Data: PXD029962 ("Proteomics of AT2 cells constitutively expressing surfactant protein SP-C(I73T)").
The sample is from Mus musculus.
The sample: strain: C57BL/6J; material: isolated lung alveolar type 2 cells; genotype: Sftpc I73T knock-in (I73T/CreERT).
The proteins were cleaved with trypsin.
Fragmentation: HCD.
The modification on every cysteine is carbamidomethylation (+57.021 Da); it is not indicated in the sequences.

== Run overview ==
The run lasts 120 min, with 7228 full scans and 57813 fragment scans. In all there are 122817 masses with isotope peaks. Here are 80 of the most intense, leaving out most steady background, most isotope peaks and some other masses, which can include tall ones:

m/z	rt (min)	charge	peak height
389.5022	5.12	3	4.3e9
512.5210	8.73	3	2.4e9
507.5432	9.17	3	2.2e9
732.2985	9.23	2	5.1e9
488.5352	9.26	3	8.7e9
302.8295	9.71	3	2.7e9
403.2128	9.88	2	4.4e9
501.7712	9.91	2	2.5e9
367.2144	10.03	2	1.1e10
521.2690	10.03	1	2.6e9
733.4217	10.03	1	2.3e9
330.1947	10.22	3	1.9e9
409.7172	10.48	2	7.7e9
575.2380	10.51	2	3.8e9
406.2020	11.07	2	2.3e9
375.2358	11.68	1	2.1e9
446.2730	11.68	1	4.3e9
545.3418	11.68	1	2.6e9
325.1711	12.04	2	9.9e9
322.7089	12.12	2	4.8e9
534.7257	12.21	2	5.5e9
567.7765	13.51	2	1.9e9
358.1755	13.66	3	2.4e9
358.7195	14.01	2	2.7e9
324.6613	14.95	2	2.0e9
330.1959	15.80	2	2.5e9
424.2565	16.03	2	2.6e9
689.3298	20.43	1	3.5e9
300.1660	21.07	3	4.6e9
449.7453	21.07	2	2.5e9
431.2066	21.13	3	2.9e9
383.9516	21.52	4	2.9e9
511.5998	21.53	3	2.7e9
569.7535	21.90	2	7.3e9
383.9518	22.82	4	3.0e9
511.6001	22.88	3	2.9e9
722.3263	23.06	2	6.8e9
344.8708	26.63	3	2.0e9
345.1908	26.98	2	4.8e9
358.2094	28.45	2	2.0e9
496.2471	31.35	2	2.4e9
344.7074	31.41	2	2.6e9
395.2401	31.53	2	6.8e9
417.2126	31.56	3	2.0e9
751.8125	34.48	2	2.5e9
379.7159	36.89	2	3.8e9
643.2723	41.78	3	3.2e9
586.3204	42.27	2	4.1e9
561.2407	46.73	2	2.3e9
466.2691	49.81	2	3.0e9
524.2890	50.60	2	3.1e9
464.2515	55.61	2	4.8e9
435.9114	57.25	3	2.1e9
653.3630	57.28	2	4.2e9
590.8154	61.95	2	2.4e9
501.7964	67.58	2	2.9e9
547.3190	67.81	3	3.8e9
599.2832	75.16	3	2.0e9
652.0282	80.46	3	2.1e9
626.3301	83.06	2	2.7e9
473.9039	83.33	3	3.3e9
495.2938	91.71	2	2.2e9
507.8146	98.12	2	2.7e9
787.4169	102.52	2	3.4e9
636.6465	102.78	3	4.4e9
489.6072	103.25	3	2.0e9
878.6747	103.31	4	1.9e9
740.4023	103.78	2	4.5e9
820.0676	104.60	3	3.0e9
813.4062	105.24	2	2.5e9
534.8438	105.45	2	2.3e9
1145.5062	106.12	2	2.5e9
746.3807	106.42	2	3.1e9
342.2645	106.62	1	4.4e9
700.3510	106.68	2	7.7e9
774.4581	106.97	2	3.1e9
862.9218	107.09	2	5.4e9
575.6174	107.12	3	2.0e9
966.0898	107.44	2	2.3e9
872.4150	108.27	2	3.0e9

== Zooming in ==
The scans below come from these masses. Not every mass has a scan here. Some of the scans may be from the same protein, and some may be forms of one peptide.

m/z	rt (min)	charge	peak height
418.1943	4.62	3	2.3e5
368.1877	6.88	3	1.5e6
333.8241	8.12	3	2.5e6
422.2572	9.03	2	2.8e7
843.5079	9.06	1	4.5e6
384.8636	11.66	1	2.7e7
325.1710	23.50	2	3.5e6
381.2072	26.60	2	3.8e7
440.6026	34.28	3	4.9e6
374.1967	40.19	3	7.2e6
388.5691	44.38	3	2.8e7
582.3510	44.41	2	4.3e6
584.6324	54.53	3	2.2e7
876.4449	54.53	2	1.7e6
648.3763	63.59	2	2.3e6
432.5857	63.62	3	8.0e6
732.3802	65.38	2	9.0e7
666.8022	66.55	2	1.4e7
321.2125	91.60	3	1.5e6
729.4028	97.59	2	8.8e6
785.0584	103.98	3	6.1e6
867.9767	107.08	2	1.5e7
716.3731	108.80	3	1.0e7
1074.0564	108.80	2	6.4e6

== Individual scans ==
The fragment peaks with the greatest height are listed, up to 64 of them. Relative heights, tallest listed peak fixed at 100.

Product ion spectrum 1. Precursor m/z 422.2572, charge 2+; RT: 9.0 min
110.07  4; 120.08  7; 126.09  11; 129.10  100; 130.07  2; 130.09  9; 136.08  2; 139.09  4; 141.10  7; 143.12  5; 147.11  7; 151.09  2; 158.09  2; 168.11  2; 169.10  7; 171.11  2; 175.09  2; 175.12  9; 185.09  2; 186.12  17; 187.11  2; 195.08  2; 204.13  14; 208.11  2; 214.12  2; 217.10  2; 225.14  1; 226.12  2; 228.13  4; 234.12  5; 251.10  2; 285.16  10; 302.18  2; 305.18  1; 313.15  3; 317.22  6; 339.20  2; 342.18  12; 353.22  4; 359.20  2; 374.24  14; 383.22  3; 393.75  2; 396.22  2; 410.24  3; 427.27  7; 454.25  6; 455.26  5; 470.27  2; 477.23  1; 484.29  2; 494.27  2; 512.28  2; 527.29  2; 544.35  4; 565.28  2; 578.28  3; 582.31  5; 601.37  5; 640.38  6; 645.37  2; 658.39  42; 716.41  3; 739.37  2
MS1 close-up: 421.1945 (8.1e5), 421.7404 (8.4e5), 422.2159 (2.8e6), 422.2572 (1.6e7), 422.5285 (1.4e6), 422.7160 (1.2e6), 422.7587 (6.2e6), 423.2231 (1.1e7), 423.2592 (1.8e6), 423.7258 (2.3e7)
Proposed sequence: KNIQVGGK (good)
Ions assigned:
y1 +K	147.11
y2 +G	204.13
y6	601.37
b4	484.29
b6 +VG	640.38
y1-H2O	129.10
y1-NH3	130.09
y2-H2O	186.12
y2-NH3	187.11
b2-H2O	225.14
b2-NH3	226.12
b3-NH3	339.20

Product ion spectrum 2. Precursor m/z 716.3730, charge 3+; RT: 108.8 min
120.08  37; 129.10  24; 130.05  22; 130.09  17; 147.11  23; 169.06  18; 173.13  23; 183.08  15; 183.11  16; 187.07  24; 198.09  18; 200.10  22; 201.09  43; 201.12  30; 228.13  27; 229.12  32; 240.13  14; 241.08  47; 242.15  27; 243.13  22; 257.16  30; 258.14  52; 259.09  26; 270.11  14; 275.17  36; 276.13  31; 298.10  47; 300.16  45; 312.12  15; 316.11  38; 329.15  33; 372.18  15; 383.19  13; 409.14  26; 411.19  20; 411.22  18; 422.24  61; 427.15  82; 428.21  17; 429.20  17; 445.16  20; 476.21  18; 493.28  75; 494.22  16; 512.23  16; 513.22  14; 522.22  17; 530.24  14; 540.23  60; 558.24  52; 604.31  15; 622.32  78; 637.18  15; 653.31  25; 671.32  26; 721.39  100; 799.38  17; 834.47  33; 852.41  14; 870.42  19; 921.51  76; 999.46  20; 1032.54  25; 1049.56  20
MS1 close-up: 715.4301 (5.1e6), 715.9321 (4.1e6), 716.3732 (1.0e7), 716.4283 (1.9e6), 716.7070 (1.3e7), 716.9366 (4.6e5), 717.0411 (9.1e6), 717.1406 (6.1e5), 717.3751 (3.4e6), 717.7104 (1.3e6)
Proposed sequence: EGEELIQAEVQSLVEAFQK (firm)
Ions assigned:
y1 +K	147.11
y2 +Q	275.17
y3 +F	422.24
y4 +A	493.28
y5 +E	622.32
y6 +V	721.39
y7 +L	834.47
y8 +S	921.51
y9 +Q	1049.56
b2 +EG	187.07
b3 +E	316.11
b4 +E	445.16
b5 +L	558.24
b6 +I	671.32
b7 +Q	799.38
b8 +A	870.42
b9 +E	999.46
y1-H2O	129.10
y1-NH3	130.09
y2-H2O	257.16
y2-NH3	258.14
y5-H2O	604.31
y9-NH3	1032.54
b2-H2O	169.06
b3-H2O	298.10
b4-H2O	427.15
b5-H2O	540.23
b6-H2O	653.31
b8-H2O	852.41
a5	530.24
internal SL-CO	173.13
internal AE-H2O	183.08
internal SL-H2O	183.11
internal QA	200.10
internal AE	201.09
internal SL	201.12
internal VQ	228.13
internal EV	229.12
internal EE-H2O	241.08
internal IQ	242.15
internal EL	243.13
internal EE	259.09
internal FQ	276.13
internal AEV	300.16
internal QAE	329.15
internal EEL	372.18
internal QAEV	428.21
internal GEEL	429.20
internal EAFQ	476.21
Imm-F	120.08

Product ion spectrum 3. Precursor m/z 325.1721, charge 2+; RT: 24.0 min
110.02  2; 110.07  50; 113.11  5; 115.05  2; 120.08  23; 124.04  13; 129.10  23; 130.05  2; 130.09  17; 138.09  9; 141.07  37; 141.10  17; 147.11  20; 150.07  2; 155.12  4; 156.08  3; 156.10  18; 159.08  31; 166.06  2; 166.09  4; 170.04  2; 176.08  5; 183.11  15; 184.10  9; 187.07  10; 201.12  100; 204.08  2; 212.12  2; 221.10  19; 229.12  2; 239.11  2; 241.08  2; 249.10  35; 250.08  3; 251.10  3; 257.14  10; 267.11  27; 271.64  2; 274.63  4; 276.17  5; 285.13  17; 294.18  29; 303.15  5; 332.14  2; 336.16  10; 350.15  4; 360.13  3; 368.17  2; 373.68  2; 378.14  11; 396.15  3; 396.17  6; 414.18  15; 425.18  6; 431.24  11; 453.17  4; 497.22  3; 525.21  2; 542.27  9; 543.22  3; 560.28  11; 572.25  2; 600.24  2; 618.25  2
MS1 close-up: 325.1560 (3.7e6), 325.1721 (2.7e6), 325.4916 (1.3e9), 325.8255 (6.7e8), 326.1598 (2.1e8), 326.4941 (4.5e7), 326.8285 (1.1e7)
Proposed sequence: none found

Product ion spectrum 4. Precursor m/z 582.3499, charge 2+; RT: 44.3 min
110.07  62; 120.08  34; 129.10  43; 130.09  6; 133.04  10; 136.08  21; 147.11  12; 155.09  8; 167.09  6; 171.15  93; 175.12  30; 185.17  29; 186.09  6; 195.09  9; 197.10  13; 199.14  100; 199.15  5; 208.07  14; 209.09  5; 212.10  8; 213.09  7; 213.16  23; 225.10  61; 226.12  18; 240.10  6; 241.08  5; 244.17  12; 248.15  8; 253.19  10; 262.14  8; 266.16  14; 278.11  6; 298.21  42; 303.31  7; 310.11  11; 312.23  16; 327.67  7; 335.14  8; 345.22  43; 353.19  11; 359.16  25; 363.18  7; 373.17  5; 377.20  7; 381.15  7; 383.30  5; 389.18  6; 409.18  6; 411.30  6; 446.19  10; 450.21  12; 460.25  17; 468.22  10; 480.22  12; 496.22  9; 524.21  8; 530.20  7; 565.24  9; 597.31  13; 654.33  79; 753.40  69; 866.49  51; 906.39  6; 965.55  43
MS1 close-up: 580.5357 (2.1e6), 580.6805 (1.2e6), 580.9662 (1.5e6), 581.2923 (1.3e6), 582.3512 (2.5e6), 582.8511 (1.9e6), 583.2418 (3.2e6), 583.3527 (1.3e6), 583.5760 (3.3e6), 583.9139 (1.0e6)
Proposed sequence: VVVLVGHDAVR (firm)
Ions assigned:
y1 +R	175.12
y3 +AV	345.22
y4 +D	460.25
y5 +H	597.31
y6 +G	654.33
y6^2+	327.67
y7 +V	753.40
y7^2+	377.20
y8 +L	866.49
y9 +V	965.55
b2 +VV	199.14
b3 +V	298.21
b4 +L	411.30
a2	171.15
a4	383.30
internal GH-CO	167.09
internal VL-CO	185.17
internal GH	195.09
internal VL	213.16
internal GHD	310.11
internal VVL	312.23
internal GHDA	381.15
internal VGHD	409.18
Imm-H	110.07

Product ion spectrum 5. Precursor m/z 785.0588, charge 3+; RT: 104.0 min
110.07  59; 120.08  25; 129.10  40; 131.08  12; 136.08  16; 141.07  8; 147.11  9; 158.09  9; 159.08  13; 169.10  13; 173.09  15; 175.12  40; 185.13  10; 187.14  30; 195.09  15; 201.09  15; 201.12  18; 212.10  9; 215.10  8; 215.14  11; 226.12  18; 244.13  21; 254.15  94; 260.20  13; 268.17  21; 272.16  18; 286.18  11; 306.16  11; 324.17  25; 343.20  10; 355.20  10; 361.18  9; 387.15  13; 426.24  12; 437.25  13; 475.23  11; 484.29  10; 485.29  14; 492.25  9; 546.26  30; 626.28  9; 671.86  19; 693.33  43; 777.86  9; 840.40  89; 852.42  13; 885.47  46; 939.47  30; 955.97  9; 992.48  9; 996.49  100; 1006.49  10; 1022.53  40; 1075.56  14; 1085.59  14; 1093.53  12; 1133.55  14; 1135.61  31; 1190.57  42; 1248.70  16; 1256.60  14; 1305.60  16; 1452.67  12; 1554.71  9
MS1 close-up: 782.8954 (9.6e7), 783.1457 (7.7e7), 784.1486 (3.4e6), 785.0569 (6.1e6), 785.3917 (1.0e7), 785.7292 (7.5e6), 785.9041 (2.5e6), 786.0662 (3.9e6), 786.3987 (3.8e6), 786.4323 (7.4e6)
Proposed sequence: GTLATLDKTFDGHGVFFANGER (firm)
Ions assigned:
y1 +R	175.12
y3 +GE	361.18
y4 +N	475.23
y5 +A	546.26
y6 +F	693.33
y7 +F	840.40
y8 +V	939.47
y9 +G	996.49
y10 +H	1133.55
y11 +G	1190.57
y12 +D	1305.60
y13 +F	1452.67
b2 +GT	159.08
b3 +L	272.16
b4 +A	343.20
y1-NH3	158.09
b2-H2O	141.07
b3-H2O	254.15
b5-H2O	426.24
a2	131.08
internal AT	173.09
internal LA	185.13
internal TL-CO	187.14
internal GH	195.09
internal TL	215.14
internal DK	244.13
internal TLA-H2O	268.17
internal TLA	286.18
internal DKTF	492.25
Imm-H	110.07
Imm-F	120.08

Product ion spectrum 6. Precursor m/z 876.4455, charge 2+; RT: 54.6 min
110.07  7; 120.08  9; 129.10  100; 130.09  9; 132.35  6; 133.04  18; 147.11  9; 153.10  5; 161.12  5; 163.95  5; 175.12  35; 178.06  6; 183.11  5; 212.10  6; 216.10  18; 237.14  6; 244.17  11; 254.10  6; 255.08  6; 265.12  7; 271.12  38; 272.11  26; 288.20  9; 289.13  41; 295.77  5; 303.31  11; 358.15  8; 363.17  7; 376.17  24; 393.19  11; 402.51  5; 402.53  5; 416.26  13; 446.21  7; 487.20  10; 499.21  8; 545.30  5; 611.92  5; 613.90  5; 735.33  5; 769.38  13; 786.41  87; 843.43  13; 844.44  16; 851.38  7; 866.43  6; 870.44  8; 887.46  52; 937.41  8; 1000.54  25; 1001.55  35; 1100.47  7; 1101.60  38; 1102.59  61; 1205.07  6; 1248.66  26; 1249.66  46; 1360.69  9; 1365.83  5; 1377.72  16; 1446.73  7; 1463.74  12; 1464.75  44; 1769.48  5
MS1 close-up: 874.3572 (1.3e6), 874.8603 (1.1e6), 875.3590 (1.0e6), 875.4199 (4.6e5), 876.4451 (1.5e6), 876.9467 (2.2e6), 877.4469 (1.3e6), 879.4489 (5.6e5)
Proposed sequence: CKSQFTITPGSEQIR (firm)
Ions assigned:
y1 +R	175.12
y2 +I	288.20
y3 +Q	416.26
y4 +E	545.30
y7 +PGS	786.41
y8 +T	887.46
y9 +I	1000.54
y10 +T	1101.60
y11 +F	1248.66
y13 +SQ	1463.74
b2 +CK	289.13
b3 +S	376.17
y7-NH3	769.38
y8-NH3	870.44
y13-NH3	1446.73
b2-H2O	271.12
b2-NH3	272.11
b3-H2O	358.15
b4-NH3	487.20
a1	133.04
internal SQ	216.10
internal SQF	363.17
internal PGSEQ	499.21
Imm-F	120.08

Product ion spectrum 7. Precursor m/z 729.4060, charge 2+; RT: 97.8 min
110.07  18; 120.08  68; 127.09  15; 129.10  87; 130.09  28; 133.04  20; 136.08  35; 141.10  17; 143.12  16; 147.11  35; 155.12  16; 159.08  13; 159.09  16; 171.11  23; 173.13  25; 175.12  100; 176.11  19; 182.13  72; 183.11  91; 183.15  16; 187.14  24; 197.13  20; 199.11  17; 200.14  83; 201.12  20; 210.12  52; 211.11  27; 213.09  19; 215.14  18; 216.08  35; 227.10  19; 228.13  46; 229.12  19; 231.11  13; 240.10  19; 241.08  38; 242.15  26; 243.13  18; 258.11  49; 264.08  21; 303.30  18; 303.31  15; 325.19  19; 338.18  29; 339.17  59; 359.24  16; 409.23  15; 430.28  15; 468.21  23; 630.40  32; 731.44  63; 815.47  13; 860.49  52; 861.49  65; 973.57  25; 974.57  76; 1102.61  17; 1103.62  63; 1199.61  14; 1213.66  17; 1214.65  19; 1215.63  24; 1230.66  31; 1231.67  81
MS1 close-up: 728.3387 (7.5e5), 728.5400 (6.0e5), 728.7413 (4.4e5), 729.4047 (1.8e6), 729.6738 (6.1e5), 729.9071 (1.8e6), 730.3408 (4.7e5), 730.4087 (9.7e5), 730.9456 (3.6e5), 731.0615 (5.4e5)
Proposed sequence: QVQELETSLAALR (firm)
Ions assigned:
y1 +R	175.12
y3 +AL	359.24
y4 +A	430.28
y6 +SL	630.40
y7 +T	731.44
y8 +E	860.49
y9 +L	973.57
y10 +E	1102.61
y11 +Q	1230.66
b2 +QV	228.13
b2-H2O	210.12
b2-NH3	211.11
b3-H2O	338.18
b3-NH3	339.17
b4-NH3	468.21
a2	200.14

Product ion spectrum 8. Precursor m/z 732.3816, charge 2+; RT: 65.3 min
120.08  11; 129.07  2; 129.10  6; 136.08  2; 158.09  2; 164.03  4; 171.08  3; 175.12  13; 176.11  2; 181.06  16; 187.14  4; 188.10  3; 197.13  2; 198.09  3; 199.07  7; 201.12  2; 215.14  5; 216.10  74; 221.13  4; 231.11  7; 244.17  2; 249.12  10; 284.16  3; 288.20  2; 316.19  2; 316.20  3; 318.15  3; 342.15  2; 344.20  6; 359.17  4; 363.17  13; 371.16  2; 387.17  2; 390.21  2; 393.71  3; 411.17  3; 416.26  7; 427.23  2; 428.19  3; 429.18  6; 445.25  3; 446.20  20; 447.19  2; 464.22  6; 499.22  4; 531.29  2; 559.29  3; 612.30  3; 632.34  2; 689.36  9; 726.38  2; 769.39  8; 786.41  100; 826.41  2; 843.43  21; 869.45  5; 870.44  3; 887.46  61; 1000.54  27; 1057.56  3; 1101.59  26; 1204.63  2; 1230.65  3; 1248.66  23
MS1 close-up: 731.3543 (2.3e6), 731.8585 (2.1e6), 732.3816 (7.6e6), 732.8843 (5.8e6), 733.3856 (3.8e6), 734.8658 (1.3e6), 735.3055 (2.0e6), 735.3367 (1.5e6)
Compared with scan 6, this peptide measures about 288.13 Da lighter. The peaks in common include that scan's y1, y2, y3, y7, y8, y9, y10 and y11.
Proposed sequence: SQFTITPGSEQIR (firm)
Ions assigned:
y1 +R	175.12
y2 +I	288.20
y3 +Q	416.26
y5 +SE	632.34
y6 +G	689.36
y7 +P	786.41
y7^2+	393.71
y8 +T	887.46
y9 +I	1000.54
y10 +T	1101.59
y11 +F	1248.66
b2 +SQ	216.10
b3 +F	363.17
b4 +T	464.22
y1-NH3	158.09
y7-NH3	769.39
y8-H2O	869.45
y8-NH3	870.44
y11-H2O	1230.65
b2-H2O	198.09
b2-NH3	199.07
b4-H2O	446.20
b4-NH3	447.19
b5-H2O	559.29
a2	188.10
internal TI-CO	187.14
internal TI-H2O	197.13
internal TI	215.14
internal FT-CO	221.13
internal FT-H2O	231.11
internal FT	249.12
internal TIT	316.19
internal PGSE	371.16
internal PGSEQ	499.22
internal PGSEQI	612.30
Imm-F	120.08

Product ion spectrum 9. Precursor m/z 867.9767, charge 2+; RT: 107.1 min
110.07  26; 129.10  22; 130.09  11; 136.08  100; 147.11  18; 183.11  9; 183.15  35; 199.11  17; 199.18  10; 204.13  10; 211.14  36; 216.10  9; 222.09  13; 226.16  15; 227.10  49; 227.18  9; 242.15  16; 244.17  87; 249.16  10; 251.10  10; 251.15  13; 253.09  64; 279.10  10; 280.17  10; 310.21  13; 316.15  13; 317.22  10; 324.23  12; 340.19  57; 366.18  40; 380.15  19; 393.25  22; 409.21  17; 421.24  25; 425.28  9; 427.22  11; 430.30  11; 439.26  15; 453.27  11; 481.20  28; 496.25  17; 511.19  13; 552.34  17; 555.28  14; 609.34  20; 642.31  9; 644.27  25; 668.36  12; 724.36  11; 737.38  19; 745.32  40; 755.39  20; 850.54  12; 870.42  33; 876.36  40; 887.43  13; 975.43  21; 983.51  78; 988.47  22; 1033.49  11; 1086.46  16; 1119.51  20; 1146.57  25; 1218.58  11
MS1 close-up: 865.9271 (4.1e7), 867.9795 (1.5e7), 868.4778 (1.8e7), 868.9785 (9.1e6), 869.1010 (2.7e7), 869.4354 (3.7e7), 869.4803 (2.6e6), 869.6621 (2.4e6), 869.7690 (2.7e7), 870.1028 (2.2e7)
Proposed sequence: LPQ[Deamidated]SQLSHQDLQLVK (good); alternatively PLQ[Deamidated]SQLSHQDLQLVK (speculative)
These differ by one swap of neighbours.
Ions assigned (best match):
y1 +K	147.11
b2 +LP	211.14
b3 +Q[Deamidated]	340.19
b4 +S	427.22
b5 +Q	555.28
b6 +L	668.36
b7 +S	755.39
y1-H2O	129.10
y1-NH3	130.09
b4-H2O	409.21
b7-H2O	737.38
a2	183.15
Imm-H	110.07

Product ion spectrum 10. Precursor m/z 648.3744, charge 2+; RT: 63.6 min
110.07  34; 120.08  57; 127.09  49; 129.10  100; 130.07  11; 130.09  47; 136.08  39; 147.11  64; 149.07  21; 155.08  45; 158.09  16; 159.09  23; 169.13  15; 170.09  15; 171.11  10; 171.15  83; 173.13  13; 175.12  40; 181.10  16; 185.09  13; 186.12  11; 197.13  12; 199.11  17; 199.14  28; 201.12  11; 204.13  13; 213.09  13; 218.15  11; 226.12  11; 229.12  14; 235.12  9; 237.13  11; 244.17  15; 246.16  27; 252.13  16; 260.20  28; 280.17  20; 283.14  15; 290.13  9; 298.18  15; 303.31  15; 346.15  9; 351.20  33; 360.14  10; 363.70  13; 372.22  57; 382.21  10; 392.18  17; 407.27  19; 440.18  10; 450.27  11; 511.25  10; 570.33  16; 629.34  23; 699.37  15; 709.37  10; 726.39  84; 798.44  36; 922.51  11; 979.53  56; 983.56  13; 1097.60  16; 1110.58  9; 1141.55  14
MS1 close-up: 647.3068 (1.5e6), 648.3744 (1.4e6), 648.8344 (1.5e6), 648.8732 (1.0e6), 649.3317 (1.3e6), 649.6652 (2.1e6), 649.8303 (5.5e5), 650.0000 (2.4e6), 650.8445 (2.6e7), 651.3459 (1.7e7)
Proposed sequence: VVNGKVEYFLK (firm)
Ions assigned:
y1 +K	147.11
y2 +L	260.20
y3 +F	407.27
y4 +Y	570.33
y5 +E	699.37
y6 +V	798.44
y8 +GK	983.56
y9 +N	1097.60
b2 +VV	199.14
y1-H2O	129.10
y1-NH3	130.09
a2	171.15
internal VEY	392.18
internal EYF	440.18
Imm-F	120.08
Imm-Y	136.08
Probably mixed in: WMGPVPPTANAR (2+, m/z 648.83): y1 175.12, y2 246.16, y6 629.34, y7 726.39, y9 922.51, y10 979.53, y11 1110.58

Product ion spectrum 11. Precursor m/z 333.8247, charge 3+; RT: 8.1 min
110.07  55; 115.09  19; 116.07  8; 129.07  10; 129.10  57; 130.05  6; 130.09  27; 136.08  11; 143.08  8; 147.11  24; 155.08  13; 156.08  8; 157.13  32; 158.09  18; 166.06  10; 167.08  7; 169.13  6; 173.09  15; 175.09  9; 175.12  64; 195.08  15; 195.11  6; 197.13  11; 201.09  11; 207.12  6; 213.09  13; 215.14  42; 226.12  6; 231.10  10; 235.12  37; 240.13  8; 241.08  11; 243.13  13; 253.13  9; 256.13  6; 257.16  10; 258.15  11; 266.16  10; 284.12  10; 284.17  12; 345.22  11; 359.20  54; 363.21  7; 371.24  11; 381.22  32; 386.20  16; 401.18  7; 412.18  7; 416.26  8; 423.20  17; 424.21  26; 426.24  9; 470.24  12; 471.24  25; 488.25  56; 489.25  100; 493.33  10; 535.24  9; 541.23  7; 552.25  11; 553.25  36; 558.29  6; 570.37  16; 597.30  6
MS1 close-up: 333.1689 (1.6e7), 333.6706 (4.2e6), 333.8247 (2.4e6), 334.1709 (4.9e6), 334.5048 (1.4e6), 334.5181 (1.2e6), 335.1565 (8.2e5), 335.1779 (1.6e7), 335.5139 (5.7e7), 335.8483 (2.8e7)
Proposed sequence: MAAETDPHK (good)
Ions assigned:
y1 +K	147.11
y2 +H	284.17
y3 +P	381.22
y5 +TD	597.30
y1-H2O	129.10
y1-NH3	130.09
y2-H2O	266.16
y3-H2O	363.21
a2	175.09
Imm-H	110.07

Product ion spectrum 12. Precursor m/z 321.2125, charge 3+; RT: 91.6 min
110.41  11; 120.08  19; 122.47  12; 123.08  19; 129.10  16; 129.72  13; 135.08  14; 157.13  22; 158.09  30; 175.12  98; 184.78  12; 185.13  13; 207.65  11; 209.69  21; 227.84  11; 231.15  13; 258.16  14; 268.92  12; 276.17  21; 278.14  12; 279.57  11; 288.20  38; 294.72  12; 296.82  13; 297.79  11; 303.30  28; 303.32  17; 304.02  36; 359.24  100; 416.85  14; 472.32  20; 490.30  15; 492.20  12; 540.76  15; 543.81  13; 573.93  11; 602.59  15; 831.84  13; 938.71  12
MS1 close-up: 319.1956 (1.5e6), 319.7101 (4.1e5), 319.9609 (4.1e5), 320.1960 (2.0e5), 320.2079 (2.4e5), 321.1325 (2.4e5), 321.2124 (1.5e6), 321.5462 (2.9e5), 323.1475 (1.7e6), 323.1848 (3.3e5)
Proposed sequence: KFTLLALR (firm)
Ions assigned:
y1 +R	175.12
y2 +L	288.20
y3 +A	359.24
y4 +L	472.32
b2 +KF	276.17
b4 +TL	490.30
y1-NH3	158.09
b2-H2O	258.16
internal LA-CO	157.13
internal LA	185.13
Imm-F	120.08

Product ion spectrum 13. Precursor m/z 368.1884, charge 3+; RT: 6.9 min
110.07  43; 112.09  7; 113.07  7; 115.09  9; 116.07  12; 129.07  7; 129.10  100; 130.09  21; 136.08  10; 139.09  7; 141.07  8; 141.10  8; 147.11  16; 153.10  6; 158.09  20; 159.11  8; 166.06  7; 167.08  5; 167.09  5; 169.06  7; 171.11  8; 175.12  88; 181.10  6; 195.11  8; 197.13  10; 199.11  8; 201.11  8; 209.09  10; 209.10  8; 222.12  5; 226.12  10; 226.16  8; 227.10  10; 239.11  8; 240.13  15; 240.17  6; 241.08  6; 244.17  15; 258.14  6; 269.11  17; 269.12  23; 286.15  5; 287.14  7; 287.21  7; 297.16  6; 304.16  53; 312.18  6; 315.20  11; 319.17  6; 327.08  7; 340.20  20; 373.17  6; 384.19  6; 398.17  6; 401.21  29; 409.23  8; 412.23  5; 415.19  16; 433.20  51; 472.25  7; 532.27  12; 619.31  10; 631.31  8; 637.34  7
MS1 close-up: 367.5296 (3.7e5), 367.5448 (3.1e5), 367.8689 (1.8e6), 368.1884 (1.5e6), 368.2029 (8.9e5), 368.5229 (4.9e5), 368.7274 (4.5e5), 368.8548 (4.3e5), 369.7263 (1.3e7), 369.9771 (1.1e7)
Proposed sequence: KVGSSGDAPER (good)
Ions assigned:
y1 +R	175.12
y2 +E	304.16
y3 +P	401.21
y3^2+	201.11
y4 +A	472.25
b7	631.31
y1-NH3	158.09
y2-H2O	286.15
y2-NH3	287.14
y3-NH3	384.19
Imm-R-NH3	112.09

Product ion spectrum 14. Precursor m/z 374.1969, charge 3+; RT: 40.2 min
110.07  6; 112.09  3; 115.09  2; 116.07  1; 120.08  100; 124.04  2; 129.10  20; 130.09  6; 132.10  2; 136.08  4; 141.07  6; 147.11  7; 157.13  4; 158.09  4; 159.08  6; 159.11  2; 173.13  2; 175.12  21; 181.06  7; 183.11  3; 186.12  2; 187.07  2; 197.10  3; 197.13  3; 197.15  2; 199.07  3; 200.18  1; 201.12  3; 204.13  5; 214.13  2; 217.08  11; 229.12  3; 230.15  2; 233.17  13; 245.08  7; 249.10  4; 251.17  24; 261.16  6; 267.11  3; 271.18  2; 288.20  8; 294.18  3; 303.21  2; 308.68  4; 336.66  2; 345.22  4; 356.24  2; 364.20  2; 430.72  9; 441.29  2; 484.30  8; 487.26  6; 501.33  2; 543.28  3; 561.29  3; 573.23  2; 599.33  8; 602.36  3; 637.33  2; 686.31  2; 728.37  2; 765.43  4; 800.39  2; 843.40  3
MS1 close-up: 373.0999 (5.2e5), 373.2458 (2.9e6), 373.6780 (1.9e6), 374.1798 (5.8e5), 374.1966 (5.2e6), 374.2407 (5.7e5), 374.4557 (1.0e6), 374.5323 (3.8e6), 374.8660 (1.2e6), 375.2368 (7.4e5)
Proposed sequence: FLDEDGRLR (firm)
Ions assigned:
y1 +R	175.12
y2 +L	288.20
y4 +GR	501.33
y4^2+	251.17
y5^2+ +D	308.68
y7^2+ +DE	430.72
y8^2+ +L	487.26
y1-NH3	158.09
y2-NH3	271.18
y4-NH3	484.30
y5-NH3	599.33
y6-NH3	728.37
y6-H2O^2+	364.20
y7-NH3	843.40
a2	233.17
internal LD-CO	201.12
internal GR	214.13
internal DE-CO	217.08
internal LD	229.12
internal DE	245.08
Imm-R-NH3	112.09
Imm-F	120.08

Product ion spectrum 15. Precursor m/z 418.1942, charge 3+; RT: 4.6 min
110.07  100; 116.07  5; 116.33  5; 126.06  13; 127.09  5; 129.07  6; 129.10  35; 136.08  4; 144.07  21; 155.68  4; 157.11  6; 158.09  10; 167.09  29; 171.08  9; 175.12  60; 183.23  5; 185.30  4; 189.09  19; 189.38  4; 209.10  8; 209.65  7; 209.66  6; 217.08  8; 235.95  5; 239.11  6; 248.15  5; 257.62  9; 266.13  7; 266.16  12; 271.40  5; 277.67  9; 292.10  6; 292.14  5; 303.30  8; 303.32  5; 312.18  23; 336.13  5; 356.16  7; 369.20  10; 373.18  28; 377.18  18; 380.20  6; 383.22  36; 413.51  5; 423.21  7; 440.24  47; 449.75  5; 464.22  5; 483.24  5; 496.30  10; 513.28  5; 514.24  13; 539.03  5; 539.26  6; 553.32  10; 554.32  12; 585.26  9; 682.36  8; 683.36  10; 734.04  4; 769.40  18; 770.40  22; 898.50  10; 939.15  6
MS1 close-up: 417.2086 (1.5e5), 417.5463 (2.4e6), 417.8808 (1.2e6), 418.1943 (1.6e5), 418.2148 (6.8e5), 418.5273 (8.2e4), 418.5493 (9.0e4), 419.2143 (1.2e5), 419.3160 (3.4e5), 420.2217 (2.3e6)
Proposed sequence: RTDPDGPHSDR (firm)
Ions assigned:
y1 +R	175.12
y3 +SD	377.18
y4 +H	514.24
y4^2+	257.62
b3 +RTD	373.18
b5 +PD	585.26
y1-H2O	157.11
y1-NH3	158.09
b3-NH3	356.16
internal GPH	292.14
Imm-H	110.07

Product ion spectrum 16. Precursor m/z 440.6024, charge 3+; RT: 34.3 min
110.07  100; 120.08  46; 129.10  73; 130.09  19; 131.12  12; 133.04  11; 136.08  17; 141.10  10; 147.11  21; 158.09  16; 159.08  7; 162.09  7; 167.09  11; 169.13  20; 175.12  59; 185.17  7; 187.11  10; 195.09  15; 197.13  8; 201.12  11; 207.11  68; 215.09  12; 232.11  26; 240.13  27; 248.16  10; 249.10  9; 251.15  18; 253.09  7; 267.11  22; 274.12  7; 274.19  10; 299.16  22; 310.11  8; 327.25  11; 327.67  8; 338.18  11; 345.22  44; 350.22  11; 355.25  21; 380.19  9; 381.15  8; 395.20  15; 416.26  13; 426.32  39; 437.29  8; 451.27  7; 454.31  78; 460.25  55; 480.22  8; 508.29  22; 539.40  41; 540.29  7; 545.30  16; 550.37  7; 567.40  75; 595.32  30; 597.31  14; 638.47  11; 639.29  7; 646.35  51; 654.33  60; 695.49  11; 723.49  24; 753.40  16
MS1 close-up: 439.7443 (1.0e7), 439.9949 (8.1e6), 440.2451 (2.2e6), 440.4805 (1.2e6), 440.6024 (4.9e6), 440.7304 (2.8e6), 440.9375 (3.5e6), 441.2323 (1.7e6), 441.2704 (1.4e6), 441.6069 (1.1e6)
Against scan 4, this peptide measures about 156.10 Da heavier. The peaks in common include that scan's y1, y3, y4, y5, y6, y6^2+ and y7. Shifted by that mass: that scan's b2 to 355.25 (b3 here), b3 to 454.31 (b4 here), b4 to 567.40 (b5 here).
Proposed sequence: RVVVLVGHDAVR (firm)
Ions assigned:
y1 +R	175.12
y2 +V	274.19
y3 +A	345.22
y4 +D	460.25
y5 +H	597.31
y5^2+	299.16
y6 +G	654.33
y6^2+	327.67
y7 +V	753.40
b3 +RVV	355.25
b4 +V	454.31
b5 +L	567.40
b7 +VG	723.49
y1-NH3	158.09
b4-NH3	437.29
b5-NH3	550.37
a3	327.25
a4	426.32
a5	539.40
a7	695.49
internal GH-CO	167.09
internal GH	195.09
internal HD	253.09
internal GHD	310.11
internal GHDA	381.15
Imm-H	110.07

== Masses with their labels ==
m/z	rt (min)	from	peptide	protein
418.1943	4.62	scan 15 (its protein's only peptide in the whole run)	RTDPDGPHSDR	Dpp8 (rests on one peptide)
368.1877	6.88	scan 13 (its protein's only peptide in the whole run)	KVGSSGDAPER	MFLJ00226 protein (Q6KAP6) (rests on one peptide)
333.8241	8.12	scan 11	MAAETDPHK	Ubr4
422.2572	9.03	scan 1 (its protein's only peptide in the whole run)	KNIQVGGK	Uncharacterized protein (Q8BS38) (rests on one peptide)
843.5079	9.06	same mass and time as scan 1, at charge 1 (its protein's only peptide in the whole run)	KNIQVGGK	Uncharacterized protein (Q8BS38) (rests on one peptide)
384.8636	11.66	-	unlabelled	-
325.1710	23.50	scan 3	unlabelled	-
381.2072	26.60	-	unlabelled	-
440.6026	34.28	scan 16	RVVVLVGHDAVR	Cyp2s1
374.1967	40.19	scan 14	FLDEDGRLR	Cyp2s1
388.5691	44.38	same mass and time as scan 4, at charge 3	VVVLVGHDAVR	Cyp2s1
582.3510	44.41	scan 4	VVVLVGHDAVR	Cyp2s1
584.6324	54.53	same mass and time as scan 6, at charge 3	CKSQFTITPGSEQIR	Aco2
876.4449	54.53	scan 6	CKSQFTITPGSEQIR	Aco2
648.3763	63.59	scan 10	VVNGKVEYFLK	Cbx3
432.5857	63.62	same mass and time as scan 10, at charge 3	VVNGKVEYFLK	Cbx3
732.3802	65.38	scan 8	SQFTITPGSEQIR	Aco2
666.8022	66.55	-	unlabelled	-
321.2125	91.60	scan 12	KFTLLALR	Cyp2s1
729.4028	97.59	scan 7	QVQELETSLAALR	Golga2
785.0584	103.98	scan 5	GTLATLDKTFDGHGVFFANGER	Cyp2s1
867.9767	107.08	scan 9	LPQ[Deamidated]SQLSHQDLQLVK	Rps6ka1
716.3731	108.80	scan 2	EGEELIQAEVQSLVEAFQK	Cyp2s1
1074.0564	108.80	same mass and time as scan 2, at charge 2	EGEELIQAEVQSLVEAFQK	Cyp2s1

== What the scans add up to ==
- Scans 2, 4, 5, 12, 14 and 16: 6 peptides of Cytochrome P450 2S1 (Cyp2s1, Q9DBX6). These scans cover residues 78-89, 103-124, 130-137, 145-163 and 418-426 of its 501 residues.
- Scans 6 and 8: 2 peptides of Aconitate hydratase, mitochondrial (Aco2, Q99KI0). These scans cover residues 410-424 of its 780 residues.